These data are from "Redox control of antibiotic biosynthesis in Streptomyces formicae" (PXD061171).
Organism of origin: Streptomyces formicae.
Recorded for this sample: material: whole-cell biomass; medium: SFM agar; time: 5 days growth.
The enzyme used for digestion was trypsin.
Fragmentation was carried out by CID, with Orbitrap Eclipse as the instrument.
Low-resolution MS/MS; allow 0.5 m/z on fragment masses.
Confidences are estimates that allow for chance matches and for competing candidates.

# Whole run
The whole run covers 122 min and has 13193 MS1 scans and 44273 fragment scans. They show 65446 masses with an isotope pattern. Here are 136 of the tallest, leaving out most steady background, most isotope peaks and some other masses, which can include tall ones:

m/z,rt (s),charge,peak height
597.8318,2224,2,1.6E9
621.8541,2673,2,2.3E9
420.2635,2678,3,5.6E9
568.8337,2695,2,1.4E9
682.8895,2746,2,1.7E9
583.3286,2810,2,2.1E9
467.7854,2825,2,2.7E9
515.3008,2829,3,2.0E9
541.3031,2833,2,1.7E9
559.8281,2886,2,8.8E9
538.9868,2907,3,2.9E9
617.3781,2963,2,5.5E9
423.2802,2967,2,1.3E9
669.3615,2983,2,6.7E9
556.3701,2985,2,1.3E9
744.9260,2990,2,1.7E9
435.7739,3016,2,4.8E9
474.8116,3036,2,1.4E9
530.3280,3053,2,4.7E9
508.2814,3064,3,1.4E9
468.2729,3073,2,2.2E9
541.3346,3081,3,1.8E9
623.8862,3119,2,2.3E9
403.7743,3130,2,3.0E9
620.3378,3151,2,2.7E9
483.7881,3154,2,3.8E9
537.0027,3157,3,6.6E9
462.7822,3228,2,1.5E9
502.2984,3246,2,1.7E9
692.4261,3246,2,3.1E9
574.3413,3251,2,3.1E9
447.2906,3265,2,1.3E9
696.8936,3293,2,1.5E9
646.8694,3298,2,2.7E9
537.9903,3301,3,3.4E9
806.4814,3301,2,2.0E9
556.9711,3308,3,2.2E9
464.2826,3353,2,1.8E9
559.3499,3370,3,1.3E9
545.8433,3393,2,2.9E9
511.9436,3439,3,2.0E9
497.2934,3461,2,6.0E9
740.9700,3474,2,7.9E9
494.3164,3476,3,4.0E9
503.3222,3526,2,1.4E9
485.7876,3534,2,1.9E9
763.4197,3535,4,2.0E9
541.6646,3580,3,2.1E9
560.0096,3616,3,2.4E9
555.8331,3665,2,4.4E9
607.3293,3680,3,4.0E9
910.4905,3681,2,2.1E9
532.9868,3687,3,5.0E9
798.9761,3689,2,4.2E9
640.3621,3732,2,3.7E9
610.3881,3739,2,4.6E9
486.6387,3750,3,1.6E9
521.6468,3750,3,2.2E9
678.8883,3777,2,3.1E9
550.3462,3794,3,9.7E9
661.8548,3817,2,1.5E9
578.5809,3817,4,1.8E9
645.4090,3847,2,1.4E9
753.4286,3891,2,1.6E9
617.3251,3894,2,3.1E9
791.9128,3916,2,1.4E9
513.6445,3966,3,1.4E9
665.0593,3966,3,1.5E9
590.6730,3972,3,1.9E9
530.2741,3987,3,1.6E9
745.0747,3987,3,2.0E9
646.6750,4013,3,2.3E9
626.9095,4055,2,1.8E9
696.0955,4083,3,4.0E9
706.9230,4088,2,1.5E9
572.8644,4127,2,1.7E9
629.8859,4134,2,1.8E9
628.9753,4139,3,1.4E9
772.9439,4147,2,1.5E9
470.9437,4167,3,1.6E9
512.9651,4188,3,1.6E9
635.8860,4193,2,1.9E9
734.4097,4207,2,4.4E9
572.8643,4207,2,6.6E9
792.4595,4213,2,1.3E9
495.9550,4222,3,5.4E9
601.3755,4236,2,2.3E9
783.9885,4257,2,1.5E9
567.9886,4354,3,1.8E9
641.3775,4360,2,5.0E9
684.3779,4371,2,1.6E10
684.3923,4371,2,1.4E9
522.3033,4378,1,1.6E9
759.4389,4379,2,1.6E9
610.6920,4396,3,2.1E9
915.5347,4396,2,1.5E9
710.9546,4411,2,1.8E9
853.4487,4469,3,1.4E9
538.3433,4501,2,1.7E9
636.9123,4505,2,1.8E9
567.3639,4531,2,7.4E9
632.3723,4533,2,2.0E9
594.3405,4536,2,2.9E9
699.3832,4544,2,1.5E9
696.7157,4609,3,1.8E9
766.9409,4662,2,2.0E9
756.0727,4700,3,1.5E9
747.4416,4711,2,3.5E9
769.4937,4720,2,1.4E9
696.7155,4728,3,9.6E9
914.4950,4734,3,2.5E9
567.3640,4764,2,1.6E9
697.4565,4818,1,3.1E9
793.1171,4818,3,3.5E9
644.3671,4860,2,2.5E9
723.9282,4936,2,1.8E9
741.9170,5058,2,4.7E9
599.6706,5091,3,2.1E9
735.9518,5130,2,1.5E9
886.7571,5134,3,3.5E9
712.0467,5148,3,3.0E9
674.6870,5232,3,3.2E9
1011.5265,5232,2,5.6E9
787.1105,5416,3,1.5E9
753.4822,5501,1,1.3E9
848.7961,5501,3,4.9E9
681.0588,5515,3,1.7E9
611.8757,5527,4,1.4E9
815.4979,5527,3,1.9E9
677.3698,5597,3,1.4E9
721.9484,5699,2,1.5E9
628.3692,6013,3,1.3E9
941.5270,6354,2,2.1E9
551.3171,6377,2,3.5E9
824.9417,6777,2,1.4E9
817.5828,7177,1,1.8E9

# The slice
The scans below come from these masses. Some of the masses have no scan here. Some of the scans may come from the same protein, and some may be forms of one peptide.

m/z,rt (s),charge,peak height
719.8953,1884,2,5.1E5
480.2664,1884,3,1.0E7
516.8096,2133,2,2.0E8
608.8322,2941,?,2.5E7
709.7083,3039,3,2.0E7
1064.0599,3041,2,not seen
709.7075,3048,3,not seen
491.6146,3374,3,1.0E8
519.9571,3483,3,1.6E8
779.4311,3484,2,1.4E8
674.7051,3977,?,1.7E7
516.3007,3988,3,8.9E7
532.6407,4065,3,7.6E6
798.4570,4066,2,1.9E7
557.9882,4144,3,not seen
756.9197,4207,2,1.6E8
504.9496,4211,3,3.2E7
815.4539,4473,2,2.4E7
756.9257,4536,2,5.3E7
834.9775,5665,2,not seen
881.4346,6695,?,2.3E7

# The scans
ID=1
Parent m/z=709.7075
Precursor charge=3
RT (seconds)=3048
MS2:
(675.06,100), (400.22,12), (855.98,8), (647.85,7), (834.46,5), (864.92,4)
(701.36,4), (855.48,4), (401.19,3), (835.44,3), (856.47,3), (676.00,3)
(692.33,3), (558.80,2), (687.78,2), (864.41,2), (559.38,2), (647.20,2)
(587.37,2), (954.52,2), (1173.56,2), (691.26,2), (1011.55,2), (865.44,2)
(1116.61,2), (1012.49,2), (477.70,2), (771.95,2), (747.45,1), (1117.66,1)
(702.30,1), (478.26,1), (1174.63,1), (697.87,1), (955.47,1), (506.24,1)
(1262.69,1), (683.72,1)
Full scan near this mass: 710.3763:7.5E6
Assignment: (tmtpro)-VAGGSASPNAGPGVDSVPAGR [fairly confident]
Fragment annotation:
| m/z | ion |
|---|---|
| 400.22 | y4 |
| 834.46 | b7 |
| 864.92 | b17²⁺ |
| 701.36 | y7 |
| 855.48 | b17-H2O²⁺ |
| 401.19 | y4 isotope |
| 835.44 | b7 isotope |
| 558.80 | b10²⁺ |
| 954.52 | y10 |
| 1011.55 | y11 |
| 1116.61 | b10 |
| 702.30 | y7 isotope |
| 955.47 | y10 isotope |

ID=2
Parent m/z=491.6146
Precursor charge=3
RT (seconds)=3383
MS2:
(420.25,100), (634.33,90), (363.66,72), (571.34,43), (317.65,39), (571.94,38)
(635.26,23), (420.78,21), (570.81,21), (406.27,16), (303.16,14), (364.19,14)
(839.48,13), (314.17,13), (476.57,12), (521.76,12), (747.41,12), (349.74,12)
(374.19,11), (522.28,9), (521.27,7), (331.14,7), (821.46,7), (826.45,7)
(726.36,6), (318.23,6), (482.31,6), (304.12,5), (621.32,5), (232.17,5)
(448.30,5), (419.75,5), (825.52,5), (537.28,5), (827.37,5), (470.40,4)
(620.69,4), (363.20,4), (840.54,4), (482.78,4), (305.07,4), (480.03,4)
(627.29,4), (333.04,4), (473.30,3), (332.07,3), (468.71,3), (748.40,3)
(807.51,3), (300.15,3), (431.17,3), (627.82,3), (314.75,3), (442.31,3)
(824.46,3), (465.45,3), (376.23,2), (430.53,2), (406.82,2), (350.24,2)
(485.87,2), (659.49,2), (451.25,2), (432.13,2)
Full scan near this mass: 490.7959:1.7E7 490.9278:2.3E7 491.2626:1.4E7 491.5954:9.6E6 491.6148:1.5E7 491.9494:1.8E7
Assignment: (tmtpro)-HGGAVLPGGFTR [confident]
Fragment annotation:
| m/z | ion |
|---|---|
| 420.25 | b6²⁺ |
| 634.33 | y6 |
| 363.66 | b5²⁺ |
| 317.65 | y6²⁺ |
| 635.26 | y6 isotope |
| 406.27 | y3-NH3 |
| 839.48 | b6 |
| 314.17 | b4²⁺ |
| 747.41 | y7 |
| 374.19 | y7²⁺ |
| 726.36 | b5 |
| 537.28 | y5 |
| 840.54 | b6 isotope |
| 627.29 | b4 |
| 748.40 | y7 isotope |
| 442.31 | b1 |

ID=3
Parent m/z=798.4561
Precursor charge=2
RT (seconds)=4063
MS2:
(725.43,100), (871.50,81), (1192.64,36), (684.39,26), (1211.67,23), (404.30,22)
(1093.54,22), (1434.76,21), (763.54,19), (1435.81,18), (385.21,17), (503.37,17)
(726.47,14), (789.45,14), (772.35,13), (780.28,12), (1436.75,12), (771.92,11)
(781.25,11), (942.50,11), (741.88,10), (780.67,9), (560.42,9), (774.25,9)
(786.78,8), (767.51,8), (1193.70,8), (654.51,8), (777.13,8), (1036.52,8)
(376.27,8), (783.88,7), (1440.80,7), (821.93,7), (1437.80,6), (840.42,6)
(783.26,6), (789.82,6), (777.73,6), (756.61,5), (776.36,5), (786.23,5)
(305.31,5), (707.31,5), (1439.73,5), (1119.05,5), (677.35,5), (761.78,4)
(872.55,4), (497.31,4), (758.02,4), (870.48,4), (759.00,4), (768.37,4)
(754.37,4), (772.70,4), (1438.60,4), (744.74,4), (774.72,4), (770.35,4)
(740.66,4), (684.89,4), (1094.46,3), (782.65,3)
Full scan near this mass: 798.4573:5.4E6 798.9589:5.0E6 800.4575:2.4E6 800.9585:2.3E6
Assignment: (tmtpro)-VVGPVDAPGDRPL [confident]
Fragment annotation:
| m/z | ion |
|---|---|
| 725.43 | y7 |
| 871.50 | b6 |
| 1192.64 | y12 |
| 684.39 | b11²⁺ |
| 1211.67 | b10 |
| 404.30 | b1 |
| 1093.54 | y11 |
| 385.21 | y3 |
| 503.37 | b2 |
| 726.47 | y7 isotope |
| 789.45 | parent-H2O²⁺ |
| 942.50 | b7 |
| 560.42 | b3 |
| 1193.70 | y12 isotope |
| 654.51 | y6 |
| 1036.52 | y10 |
| 376.27 | a1 |
| 840.42 | y8 |
| 756.61 | b5 |
| 707.31 | y7-H2O |
| 872.55 | b6 isotope |
| 1094.46 | y11 isotope |

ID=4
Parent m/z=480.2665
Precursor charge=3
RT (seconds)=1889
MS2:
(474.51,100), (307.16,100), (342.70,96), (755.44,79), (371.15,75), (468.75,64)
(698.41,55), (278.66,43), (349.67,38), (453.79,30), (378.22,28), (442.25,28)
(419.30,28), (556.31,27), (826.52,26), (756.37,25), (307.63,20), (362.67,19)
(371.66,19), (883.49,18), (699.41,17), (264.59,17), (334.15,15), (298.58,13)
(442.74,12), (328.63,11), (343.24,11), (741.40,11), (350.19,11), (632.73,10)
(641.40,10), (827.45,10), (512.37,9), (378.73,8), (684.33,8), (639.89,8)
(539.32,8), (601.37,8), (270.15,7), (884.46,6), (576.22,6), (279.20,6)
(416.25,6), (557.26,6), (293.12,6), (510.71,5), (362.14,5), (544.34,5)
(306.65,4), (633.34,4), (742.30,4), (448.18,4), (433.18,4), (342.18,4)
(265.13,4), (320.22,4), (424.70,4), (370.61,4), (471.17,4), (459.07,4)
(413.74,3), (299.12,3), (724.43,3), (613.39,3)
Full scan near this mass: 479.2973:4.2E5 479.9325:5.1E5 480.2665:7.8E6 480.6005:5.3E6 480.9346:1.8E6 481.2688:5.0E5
Assignment: (tmtpro)-NHGAGPGQQLR [confident]
Fragment annotation:
| m/z | ion |
|---|---|
| 474.51 | parent-H2O³⁺ |
| 307.16 | b3²⁺ |
| 342.70 | b4²⁺ |
| 755.44 | y7 |
| 371.15 | b5²⁺ |
| 698.41 | y6 |
| 278.66 | b2²⁺ |
| 349.67 | y6²⁺ |
| 378.22 | y7²⁺ |
| 442.25 | y9²⁺ |
| 419.30 | b1 |
| 556.31 | b2 |
| 826.52 | y8 |
| 756.37 | y7 isotope |
| 362.67 | b5-NH3²⁺ or b5-H2O²⁺ |
| 883.49 | y9 |
| 699.41 | y6 isotope |
| 741.40 | b5 |
| 632.73 | b10²⁺ |
| 827.45 | y8 isotope |
| 512.37 | b8²⁺ |
| 684.33 | b4 |
| 539.32 | b2-NH3 |
| 601.37 | y5 |
| 884.46 | y9 isotope |
| 416.25 | y3 |
| 557.26 | b2 isotope |
| 510.71 | y10²⁺ |
| 544.34 | y4 |
| 742.30 | b5 isotope |
| 413.74 | y8²⁺ |
| 724.43 | b5-NH3 |
| 613.39 | b3 |

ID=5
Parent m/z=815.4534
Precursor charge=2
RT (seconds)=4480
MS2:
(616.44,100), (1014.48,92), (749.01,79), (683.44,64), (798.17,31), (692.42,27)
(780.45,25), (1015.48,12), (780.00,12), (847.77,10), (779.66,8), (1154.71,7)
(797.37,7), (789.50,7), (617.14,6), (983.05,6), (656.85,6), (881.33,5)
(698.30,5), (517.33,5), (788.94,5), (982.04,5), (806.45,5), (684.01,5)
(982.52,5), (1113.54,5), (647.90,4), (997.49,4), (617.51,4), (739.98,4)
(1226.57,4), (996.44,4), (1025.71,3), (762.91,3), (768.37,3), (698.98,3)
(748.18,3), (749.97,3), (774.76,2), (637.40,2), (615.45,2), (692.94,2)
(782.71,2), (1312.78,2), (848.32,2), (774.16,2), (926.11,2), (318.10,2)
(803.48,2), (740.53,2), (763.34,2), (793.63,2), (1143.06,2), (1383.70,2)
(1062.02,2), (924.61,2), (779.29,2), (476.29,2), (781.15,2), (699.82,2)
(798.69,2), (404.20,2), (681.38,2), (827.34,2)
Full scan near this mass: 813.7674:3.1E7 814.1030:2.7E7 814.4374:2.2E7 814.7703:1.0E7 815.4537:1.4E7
Assignment: (tmtpro)-VIVPPNTEGTALD [confident]
Fragment annotation:
| m/z | ion |
|---|---|
| 616.44 | b3 |
| 1014.48 | y10 |
| 1015.48 | y10 isotope |
| 1154.71 | b8 |
| 517.33 | b2 |
| 806.45 | parent-H2O²⁺ |
| 1113.54 | y11 |
| 997.49 | y10-NH3 |
| 1226.57 | y12 |
| 996.44 | y10-H2O |
| 1025.71 | b7 |
| 1312.78 | b10 |
| 318.10 | y3 |
| 803.48 | y8-NH3 |
| 924.61 | b6 |
| 476.29 | y5 |

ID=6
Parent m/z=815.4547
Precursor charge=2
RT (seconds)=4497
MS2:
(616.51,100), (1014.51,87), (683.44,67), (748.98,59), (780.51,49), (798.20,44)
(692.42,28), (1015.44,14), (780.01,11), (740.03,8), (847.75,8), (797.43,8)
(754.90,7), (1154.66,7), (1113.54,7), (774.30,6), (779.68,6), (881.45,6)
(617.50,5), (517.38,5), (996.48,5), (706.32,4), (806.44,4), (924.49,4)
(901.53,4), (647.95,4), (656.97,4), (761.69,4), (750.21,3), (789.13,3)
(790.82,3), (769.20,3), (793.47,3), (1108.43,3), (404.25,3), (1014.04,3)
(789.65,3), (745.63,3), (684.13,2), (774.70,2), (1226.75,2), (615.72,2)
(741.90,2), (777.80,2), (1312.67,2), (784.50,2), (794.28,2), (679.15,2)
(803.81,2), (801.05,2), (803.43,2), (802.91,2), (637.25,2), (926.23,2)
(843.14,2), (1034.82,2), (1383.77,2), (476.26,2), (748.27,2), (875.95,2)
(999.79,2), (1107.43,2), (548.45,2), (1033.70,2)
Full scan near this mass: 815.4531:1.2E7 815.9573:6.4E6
Same precursor as scan 5 and at about the same time. The peaks in common include that scan's b3, b6, b8, b10, y5, y10, y11 and y12.
Assignment: (tmtpro)-VIVPPNTEGTALD [confident]
Fragment annotation:
| m/z | ion |
|---|---|
| 616.51 | b3 |
| 1014.51 | y10 |
| 1015.44 | y10 isotope |
| 1154.66 | b8 |
| 1113.54 | y11 |
| 617.50 | b3 isotope |
| 517.38 | b2 |
| 996.48 | y10-H2O |
| 706.32 | y7 |
| 806.44 | parent-H2O²⁺ |
| 924.49 | b6 |
| 793.47 | b5-NH3 |
| 404.25 | b1 |
| 1226.75 | y12 |
| 1312.67 | b10 |
| 794.28 | b5-NH3 isotope |
| 1383.77 | b11 |
| 476.26 | y5 |

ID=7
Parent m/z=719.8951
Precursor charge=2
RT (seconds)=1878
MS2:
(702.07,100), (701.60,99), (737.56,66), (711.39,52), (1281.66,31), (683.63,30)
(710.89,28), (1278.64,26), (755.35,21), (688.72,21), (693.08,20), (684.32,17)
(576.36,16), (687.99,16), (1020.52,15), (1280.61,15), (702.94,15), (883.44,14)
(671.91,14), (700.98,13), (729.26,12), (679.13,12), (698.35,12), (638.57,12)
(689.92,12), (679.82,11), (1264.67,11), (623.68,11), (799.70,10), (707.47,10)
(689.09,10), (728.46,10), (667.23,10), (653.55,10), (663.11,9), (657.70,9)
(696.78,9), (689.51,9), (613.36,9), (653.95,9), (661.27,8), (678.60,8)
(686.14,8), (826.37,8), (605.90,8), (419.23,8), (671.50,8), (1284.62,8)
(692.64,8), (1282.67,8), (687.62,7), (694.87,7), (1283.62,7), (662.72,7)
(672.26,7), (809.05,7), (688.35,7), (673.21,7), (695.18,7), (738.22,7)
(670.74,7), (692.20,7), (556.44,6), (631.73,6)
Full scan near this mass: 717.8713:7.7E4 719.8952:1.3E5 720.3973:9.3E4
The same neutral mass as scan 4, in a different charge state and at about the same time. The peaks in common include that scan's b1, b2, b3, b4, y6, y7, y8 and y9.
Assignment: (tmtpro)-NHGAGPGQQLR [confident]
Fragment annotation:
| m/z | ion |
|---|---|
| 710.89 | parent-H2O²⁺ |
| 755.35 | y7 |
| 684.32 | b4 |
| 576.36 | b9²⁺ |
| 1020.52 | y10 |
| 883.44 | y9 |
| 698.35 | y6 |
| 1264.67 | b10 |
| 667.23 | b4-NH3 |
| 613.36 | b3 |
| 826.37 | y8 |
| 419.23 | b1 |
| 556.44 | b2 |

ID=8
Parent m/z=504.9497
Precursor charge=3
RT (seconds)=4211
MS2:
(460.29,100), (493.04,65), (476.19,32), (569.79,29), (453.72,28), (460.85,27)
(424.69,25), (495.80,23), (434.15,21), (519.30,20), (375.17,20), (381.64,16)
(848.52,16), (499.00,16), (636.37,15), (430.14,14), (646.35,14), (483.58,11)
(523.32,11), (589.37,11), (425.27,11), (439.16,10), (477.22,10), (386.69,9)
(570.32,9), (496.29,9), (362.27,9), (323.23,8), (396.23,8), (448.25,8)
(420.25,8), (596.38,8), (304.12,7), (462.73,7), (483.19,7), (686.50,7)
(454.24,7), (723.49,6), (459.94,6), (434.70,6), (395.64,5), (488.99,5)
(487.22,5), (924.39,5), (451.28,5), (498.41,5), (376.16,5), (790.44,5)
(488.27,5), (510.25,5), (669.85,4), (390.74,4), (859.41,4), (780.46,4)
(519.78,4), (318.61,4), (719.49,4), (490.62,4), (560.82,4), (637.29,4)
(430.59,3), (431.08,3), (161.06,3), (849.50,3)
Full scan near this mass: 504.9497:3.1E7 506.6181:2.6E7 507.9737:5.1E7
Assignment: (tmtpro)-AFLSGSGLTAER [confident]
Fragment annotation:
| m/z | ion |
|---|---|
| 476.19 | y4 |
| 453.72 | b7-H2O²⁺ |
| 495.80 | y10²⁺ |
| 434.15 | b6²⁺ |
| 519.30 | b8²⁺ |
| 375.17 | y3 |
| 499.00 | parent-H2O³⁺ |
| 636.37 | b3 |
| 646.35 | y6 |
| 523.32 | b2 |
| 589.37 | y5 |
| 425.27 | b6-H2O²⁺ |
| 439.16 | y9²⁺ |
| 477.22 | y4 isotope |
| 386.69 | y8-H2O²⁺ |
| 570.32 | b9²⁺ |
| 362.27 | b4²⁺ |
| 304.12 | y2 |
| 462.73 | b7²⁺ |
| 723.49 | b4 |
| 395.64 | y8²⁺ |
| 790.44 | y8 |
| 510.25 | b8-H2O²⁺ |
| 669.85 | b11²⁺ |
| 859.41 | y9-H2O |
| 780.46 | b5 |
| 637.29 | b3 isotope |

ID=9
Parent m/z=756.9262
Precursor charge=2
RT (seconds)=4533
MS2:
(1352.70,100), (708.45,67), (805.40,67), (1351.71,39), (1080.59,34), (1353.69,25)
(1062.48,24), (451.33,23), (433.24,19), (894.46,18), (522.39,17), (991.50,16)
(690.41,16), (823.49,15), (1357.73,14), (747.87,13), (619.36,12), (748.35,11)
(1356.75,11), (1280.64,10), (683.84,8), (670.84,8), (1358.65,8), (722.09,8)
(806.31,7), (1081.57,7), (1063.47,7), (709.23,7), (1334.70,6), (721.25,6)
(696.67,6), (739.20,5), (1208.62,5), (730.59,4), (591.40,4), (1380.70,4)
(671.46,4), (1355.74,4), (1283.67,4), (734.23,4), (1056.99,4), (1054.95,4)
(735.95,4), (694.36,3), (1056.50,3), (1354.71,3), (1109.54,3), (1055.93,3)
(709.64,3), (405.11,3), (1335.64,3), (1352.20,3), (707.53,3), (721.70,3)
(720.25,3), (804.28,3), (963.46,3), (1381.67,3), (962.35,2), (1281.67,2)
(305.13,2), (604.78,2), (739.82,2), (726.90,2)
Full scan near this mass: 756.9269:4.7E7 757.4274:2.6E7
Assignment: (tmtpro)-QWADWAK(tmtpro) [confident]
Fragment annotation:
| m/z | ion |
|---|---|
| 708.45 | y3 |
| 805.40 | b4 |
| 1080.59 | y6 |
| 1062.48 | b6 |
| 451.33 | y1 |
| 433.24 | b1 |
| 894.46 | y5 |
| 522.39 | y2 |
| 991.50 | b5 |
| 690.41 | b3 |
| 823.49 | y4 |
| 747.87 | parent-H2O²⁺ |
| 619.36 | b2 |
| 806.31 | b4 isotope |
| 1081.57 | y6 isotope |
| 591.40 | a2 |
| 963.46 | a5 |

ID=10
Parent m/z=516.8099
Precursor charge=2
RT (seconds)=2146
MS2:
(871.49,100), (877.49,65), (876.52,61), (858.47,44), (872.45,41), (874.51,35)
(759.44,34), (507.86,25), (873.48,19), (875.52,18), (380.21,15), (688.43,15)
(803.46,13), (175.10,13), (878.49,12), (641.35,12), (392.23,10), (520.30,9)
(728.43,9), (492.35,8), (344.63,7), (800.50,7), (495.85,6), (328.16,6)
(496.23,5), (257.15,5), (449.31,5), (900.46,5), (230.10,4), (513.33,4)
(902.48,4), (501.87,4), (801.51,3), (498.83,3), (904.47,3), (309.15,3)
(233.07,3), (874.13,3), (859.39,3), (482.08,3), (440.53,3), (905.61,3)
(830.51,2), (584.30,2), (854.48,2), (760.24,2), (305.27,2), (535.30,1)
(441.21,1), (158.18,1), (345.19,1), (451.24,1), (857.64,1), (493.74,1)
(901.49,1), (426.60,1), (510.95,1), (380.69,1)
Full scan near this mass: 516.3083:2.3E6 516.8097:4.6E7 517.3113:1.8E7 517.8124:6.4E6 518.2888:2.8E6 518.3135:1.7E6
Assignment: (tmtpro)-SGAPAAVR [confident]
Fragment annotation:
| m/z | ion |
|---|---|
| 858.47 | b7 |
| 759.44 | b6 |
| 507.86 | parent-H2O²⁺ |
| 688.43 | b5 |
| 175.10 | y1 |
| 641.35 | y7 |
| 392.23 | b1 |
| 520.30 | b3 |
| 492.35 | a3 |
| 328.16 | y3-NH3 |
| 496.23 | y5-NH3 |
| 449.31 | b2 |
| 513.33 | y5 |
| 859.39 | b7 isotope |
| 830.51 | a7 |
| 345.19 | y3 |

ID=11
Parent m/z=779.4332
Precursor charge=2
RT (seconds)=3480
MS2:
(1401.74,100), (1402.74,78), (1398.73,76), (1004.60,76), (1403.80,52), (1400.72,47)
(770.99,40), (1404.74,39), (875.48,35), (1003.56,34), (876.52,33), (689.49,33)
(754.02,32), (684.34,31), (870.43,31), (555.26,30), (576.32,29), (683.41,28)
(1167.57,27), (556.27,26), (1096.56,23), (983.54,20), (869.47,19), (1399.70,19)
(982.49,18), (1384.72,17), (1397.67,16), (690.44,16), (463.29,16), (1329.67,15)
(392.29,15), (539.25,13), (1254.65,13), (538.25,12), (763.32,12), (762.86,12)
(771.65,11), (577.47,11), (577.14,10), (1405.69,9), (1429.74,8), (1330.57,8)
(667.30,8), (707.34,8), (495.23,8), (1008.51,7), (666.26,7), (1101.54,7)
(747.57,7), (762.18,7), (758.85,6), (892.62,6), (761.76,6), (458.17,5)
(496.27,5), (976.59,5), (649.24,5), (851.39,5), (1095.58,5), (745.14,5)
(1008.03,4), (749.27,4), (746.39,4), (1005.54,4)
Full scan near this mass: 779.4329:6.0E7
Assignment: (tmtpro)-SALLGEQPPGER [confident]
Fragment annotation:
| m/z | ion |
|---|---|
| 875.48 | b6 |
| 1003.56 | b7 |
| 689.49 | b4 |
| 555.26 | y5 |
| 576.32 | b3 |
| 683.41 | y6 |
| 869.47 | y8 |
| 982.49 | y9 |
| 690.44 | b4 isotope |
| 463.29 | b2 |
| 392.29 | b1 |
| 539.25 | y10-H2O²⁺ |
| 1254.65 | b10 |
| 538.25 | y5-NH3 |
| 577.14 | b3 isotope |
| 666.26 | y6-NH3 |
| 458.17 | y4 |
| 851.39 | y8-H2O |
| 1095.58 | y10 |

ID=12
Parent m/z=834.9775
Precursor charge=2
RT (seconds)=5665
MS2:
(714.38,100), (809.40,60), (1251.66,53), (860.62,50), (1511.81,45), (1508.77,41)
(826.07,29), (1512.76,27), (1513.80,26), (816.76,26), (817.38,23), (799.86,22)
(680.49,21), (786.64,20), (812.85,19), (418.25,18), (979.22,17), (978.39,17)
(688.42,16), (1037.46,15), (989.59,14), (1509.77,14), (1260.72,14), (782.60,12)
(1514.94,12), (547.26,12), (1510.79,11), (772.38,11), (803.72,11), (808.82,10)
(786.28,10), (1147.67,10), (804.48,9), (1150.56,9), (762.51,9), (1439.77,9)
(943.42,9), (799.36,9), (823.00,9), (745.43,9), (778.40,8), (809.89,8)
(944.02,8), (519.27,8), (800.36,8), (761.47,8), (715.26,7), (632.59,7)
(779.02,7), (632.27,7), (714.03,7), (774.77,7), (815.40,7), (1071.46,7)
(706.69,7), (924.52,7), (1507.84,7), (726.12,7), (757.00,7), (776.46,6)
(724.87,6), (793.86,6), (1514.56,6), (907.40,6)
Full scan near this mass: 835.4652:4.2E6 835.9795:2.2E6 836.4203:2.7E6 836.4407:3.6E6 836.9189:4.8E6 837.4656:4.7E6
Assignment: (tmtpro)-LTLLDETGISFR [confident]
Fragment annotation:
| m/z | ion |
|---|---|
| 809.40 | y7 |
| 1251.66 | y11 |
| 860.62 | b5 |
| 826.07 | parent-H2O²⁺ |
| 680.49 | y6 |
| 418.25 | b1 |
| 1037.46 | y9 |
| 989.59 | b6 |
| 1260.72 | b9 |
| 1147.67 | b8 |
| 1150.56 | y10 |
| 745.43 | b4 |
| 519.27 | b2 or y9²⁺ |
| 632.59 | b3 |
| 924.52 | y8 |
| 907.40 | y8-NH3 |

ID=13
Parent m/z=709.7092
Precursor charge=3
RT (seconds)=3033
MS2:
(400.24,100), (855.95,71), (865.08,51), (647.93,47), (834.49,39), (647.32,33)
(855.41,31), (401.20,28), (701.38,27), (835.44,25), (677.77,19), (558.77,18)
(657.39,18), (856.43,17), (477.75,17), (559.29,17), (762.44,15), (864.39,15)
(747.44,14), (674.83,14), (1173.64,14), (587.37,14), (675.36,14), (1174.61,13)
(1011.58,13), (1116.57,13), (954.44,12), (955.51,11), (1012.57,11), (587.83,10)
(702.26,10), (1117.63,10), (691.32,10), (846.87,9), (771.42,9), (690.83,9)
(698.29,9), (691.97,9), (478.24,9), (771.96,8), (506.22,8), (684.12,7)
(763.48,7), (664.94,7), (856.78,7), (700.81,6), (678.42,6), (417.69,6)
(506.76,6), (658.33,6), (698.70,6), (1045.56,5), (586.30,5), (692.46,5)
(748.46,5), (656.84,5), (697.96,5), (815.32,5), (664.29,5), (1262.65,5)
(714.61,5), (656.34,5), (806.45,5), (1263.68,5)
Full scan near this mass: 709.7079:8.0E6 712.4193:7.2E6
The same precursor as scan 1 and at about the same time. The peaks in common include scan 1's b7, b10, b10²⁺, y4, y7, y10 and y11.
Assignment: (tmtpro)-VAGGSASPNAGPGVDSVPAGR [fairly confident]
Fragment annotation:
| m/z | ion |
|---|---|
| 400.24 | y4 |
| 834.49 | b7 |
| 647.32 | y14²⁺ |
| 855.41 | b17-H2O²⁺ |
| 401.20 | y4 isotope |
| 701.38 | y7 |
| 835.44 | b7 isotope |
| 558.77 | b10²⁺ |
| 477.75 | y10²⁺ |
| 762.44 | b15-H2O²⁺ |
| 864.39 | b17²⁺ |
| 747.44 | b6 |
| 1173.64 | b11 |
| 587.37 | b11²⁺ |
| 1011.58 | y11 |
| 1116.57 | b10 |
| 954.44 | y10 |
| 702.26 | y7 isotope |
| 1117.63 | b10 isotope |
| 691.32 | y15²⁺ |
| 771.42 | b15²⁺ |
| 506.22 | y11²⁺ |
| 1045.56 | b9 |
| 586.30 | y6 |
| 748.46 | b6 isotope |
| 664.29 | b13²⁺ |

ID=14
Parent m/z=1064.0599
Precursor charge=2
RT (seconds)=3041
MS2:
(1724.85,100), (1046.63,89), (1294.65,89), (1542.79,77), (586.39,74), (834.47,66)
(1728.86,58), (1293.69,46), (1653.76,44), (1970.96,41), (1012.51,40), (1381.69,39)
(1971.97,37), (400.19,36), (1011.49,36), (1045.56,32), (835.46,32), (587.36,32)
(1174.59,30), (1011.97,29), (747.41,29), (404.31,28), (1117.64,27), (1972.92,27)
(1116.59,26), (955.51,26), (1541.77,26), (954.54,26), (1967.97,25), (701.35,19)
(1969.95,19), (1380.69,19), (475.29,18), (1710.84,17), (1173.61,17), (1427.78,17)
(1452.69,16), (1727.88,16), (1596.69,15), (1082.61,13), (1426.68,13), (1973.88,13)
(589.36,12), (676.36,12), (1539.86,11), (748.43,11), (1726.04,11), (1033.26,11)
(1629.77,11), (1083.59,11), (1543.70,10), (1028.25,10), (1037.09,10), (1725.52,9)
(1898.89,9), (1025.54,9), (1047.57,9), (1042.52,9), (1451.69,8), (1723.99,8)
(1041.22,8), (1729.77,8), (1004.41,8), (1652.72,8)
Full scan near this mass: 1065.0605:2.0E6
Same neutral mass as scan 13, in a different charge state and at about the same time. Shared peaks include that scan's b9, b10, b11, y4, y6, y7, y10 and y11.
Assignment: (tmtpro)-VAGGSASPNAGPGVDSVPAGR [confident]
Fragment annotation:
| m/z | ion |
|---|---|
| 586.39 | y6 |
| 834.47 | b7 |
| 1293.69 | y14 |
| 400.19 | y4 |
| 1011.49 | y11 |
| 1045.56 | b9 |
| 835.46 | b7 isotope |
| 587.36 | y6 isotope |
| 747.41 | b6 |
| 404.31 | b1 |
| 1116.59 | b10 |
| 1541.77 | b15 |
| 954.54 | y10 |
| 701.35 | y7 |
| 1380.69 | y15 |
| 475.29 | b2 |
| 1710.84 | b17-NH3 |
| 1173.61 | b11 |
| 1727.88 | b17 |
| 1082.61 | y12 |
| 1426.68 | b14 |
| 589.36 | b4 |
| 676.36 | b5 |
| 748.43 | b6 isotope |
| 1083.59 | y12 isotope |
| 1451.69 | y16 |
| 1652.72 | y19 |

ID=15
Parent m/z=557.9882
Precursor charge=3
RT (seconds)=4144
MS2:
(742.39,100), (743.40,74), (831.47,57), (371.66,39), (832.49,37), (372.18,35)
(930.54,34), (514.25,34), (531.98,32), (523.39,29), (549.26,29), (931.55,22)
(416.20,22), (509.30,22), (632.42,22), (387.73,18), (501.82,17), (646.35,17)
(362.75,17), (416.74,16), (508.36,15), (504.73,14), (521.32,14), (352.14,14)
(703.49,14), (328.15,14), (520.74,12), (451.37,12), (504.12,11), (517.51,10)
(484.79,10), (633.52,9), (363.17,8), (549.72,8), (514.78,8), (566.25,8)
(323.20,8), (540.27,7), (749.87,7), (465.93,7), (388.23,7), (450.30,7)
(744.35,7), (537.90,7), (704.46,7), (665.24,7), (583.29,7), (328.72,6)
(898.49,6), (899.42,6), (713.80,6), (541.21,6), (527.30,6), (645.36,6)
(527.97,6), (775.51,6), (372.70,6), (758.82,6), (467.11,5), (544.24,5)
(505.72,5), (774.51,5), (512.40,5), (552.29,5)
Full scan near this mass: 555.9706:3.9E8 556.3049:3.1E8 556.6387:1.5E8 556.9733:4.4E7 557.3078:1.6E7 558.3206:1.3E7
Assignment: (tmtpro)-VLDAAGVPHGLYR [confident]
Fragment annotation:
| m/z | ion |
|---|---|
| 742.39 | y6 |
| 831.47 | b6 |
| 371.66 | y6²⁺ |
| 832.49 | b6 isotope |
| 930.54 | b7 |
| 514.25 | b8²⁺ |
| 931.55 | b7 isotope |
| 416.20 | b6²⁺ |
| 632.42 | b3 |
| 508.36 | y4 |
| 703.49 | b4 |
| 520.74 | y10²⁺ |
| 451.37 | y3 |
| 517.51 | b2 |
| 633.52 | b3 isotope |
| 465.93 | b7²⁺ |
| 704.46 | b4 isotope |
| 898.49 | y8 |
| 645.36 | y5 |
| 774.51 | b5 |

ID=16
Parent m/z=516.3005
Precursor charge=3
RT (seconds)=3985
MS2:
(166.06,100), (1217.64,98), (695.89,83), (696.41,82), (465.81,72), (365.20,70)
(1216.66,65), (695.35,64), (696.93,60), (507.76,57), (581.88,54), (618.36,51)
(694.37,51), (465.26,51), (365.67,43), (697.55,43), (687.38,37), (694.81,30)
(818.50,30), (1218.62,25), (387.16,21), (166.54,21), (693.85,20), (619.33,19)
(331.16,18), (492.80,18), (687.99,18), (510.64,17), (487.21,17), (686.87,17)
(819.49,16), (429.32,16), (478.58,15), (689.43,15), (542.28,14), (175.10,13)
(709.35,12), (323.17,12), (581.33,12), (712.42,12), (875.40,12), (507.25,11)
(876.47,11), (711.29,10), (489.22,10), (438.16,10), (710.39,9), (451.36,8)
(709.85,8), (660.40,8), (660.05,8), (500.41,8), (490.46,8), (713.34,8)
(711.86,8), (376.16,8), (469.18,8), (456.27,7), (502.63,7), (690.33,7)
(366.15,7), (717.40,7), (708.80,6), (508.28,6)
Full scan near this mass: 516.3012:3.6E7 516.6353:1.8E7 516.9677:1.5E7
Assignment: (tmtpro)-ALEAEGLLDRR [confident]
Fragment annotation:
| m/z | ion |
|---|---|
| 166.06 | y2²⁺ |
| 365.20 | y6²⁺ |
| 1216.66 | b9 |
| 618.36 | b3 |
| 465.26 | y8²⁺ |
| 687.38 | b10²⁺ |
| 818.50 | b5 |
| 619.33 | b3 isotope |
| 331.16 | y2 |
| 510.64 | parent-H2O³⁺ |
| 819.49 | b5 isotope |
| 429.32 | b6-H2O²⁺ or y3-NH3 |
| 689.43 | b4 |
| 542.28 | y4-NH3 or b8-H2O²⁺ |
| 175.10 | y1 |
| 712.42 | y6-NH3 |
| 875.40 | b6 |
| 489.22 | b2 |
| 438.16 | b6²⁺ |
| 376.16 | b1 |
| 456.27 | y8-H2O²⁺ |
| 690.33 | b4 isotope |

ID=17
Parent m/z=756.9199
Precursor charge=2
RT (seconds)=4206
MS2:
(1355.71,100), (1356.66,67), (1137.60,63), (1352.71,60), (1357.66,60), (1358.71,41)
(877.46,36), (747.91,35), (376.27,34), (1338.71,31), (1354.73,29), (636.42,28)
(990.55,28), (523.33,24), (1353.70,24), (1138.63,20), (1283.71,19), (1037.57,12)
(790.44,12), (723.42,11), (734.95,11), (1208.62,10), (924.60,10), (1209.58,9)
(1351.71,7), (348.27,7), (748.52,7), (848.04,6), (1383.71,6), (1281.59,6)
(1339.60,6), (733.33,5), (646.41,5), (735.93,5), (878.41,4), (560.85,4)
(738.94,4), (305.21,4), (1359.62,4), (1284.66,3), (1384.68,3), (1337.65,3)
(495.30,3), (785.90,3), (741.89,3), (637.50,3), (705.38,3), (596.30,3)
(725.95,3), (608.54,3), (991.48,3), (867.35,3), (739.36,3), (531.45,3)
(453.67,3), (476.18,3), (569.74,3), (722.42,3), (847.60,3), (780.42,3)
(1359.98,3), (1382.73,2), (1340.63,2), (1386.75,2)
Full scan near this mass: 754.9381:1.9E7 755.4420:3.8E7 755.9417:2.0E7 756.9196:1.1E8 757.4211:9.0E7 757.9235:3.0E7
Same neutral mass as scan 8, at another charge and at about the same time. Recurring here: scan 8's b2, b3, b4, b5, y4, y6 and y8.
Assignment: (tmtpro)-AFLSGSGLTAER [confident]
Fragment annotation:
| m/z | ion |
|---|---|
| 1137.60 | y11 |
| 877.46 | y9 |
| 747.91 | parent-H2O²⁺ |
| 376.27 | b1 |
| 1338.71 | b11 |
| 636.42 | b3 |
| 990.55 | y10 |
| 523.33 | b2 |
| 1037.57 | b8 |
| 790.44 | y8 |
| 723.42 | b4 |
| 924.60 | b7 |
| 348.27 | a1 |
| 1339.60 | b11 isotope |
| 733.33 | y7 |
| 646.41 | y6 |
| 878.41 | y9 isotope |
| 495.30 | a2 |
| 637.50 | b3 isotope |
| 705.38 | b4-H2O |
| 608.54 | a3 |
| 991.48 | y10 isotope |
| 476.18 | y4 |
| 780.42 | b5 |

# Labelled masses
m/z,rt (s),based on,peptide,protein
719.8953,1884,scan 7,(tmtpro)-NHGAGPGQQLR,Putative DeoR-family transcriptional regulator (A0A291QED3)
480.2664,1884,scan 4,(tmtpro)-NHGAGPGQQLR,Putative DeoR-family transcriptional regulator (A0A291QED3)
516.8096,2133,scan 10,(tmtpro)-SGAPAAVR,Putative secreted protein (A0A291Q1F6)
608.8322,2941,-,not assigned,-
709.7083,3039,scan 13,(tmtpro)-VAGGSASPNAGPGVDSVPAGR,Putative DeoR-family transcriptional regulator (A0A291QED3)
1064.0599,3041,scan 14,(tmtpro)-VAGGSASPNAGPGVDSVPAGR,Putative DeoR-family transcriptional regulator (A0A291QED3)
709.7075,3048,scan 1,(tmtpro)-VAGGSASPNAGPGVDSVPAGR,Putative DeoR-family transcriptional regulator (A0A291QED3)
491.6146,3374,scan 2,(tmtpro)-HGGAVLPGGFTR,Putative DeoR-family transcriptional regulator (A0A291QED3)
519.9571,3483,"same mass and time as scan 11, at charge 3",(tmtpro)-SALLGEQPPGER,Putative DeoR-family transcriptional regulator (A0A291QED3)
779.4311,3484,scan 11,(tmtpro)-SALLGEQPPGER,Putative DeoR-family transcriptional regulator (A0A291QED3)
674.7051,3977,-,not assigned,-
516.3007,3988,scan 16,(tmtpro)-ALEAEGLLDRR,Putative DeoR-family transcriptional regulator (A0A291QED3)
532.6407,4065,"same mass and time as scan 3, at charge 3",(tmtpro)-VVGPVDAPGDRPL,Putative secreted protein (A0A291Q1F6)
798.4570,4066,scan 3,(tmtpro)-VVGPVDAPGDRPL,Putative secreted protein (A0A291Q1F6)
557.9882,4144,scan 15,(tmtpro)-VLDAAGVPHGLYR,3-polyprenyl-4-hydroxybenzoate carboxy-lyase UbiX (A0A291QCW0)
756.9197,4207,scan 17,(tmtpro)-AFLSGSGLTAER,Putative DeoR-family transcriptional regulator (A0A291QED3)
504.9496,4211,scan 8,(tmtpro)-AFLSGSGLTAER,Putative DeoR-family transcriptional regulator (A0A291QED3)
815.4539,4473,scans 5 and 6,(tmtpro)-VIVPPNTEGTALD,Putative secreted protein (A0A291Q1F6)
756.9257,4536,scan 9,(tmtpro)-QWADWAK(tmtpro),Putative secreted protein (A0A291Q1F6)
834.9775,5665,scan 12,(tmtpro)-LTLLDETGISFR,3-polyprenyl-4-hydroxybenzoate carboxy-lyase UbiX (A0A291QCW0)
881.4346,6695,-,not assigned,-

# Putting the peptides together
- Scans 1, 2, 4, 7, 8, 11, 13, 14, 16 and 17: 6 peptides of Putative DeoR-family transcriptional regulator (KY5_5053, A0A291QED3). These scans cover residues 30-52, 157-168, 245-265 and 279-301 of its 311 residues.
- Scans 3, 5, 6, 9 and 10: 4 peptides of Putative secreted protein (KY5_0310c, A0A291Q1F6). These scans cover residues 188-200, 284-290, 293-300 and 590-602 of its 930 residues.
- Scans 12 and 15: 2 peptides of 3-polyprenyl-4-hydroxybenzoate carboxy-lyase UbiX (KY5_4602, A0A291QCW0). These scans cover residues 22-33 and 173-185 of its 204 residues.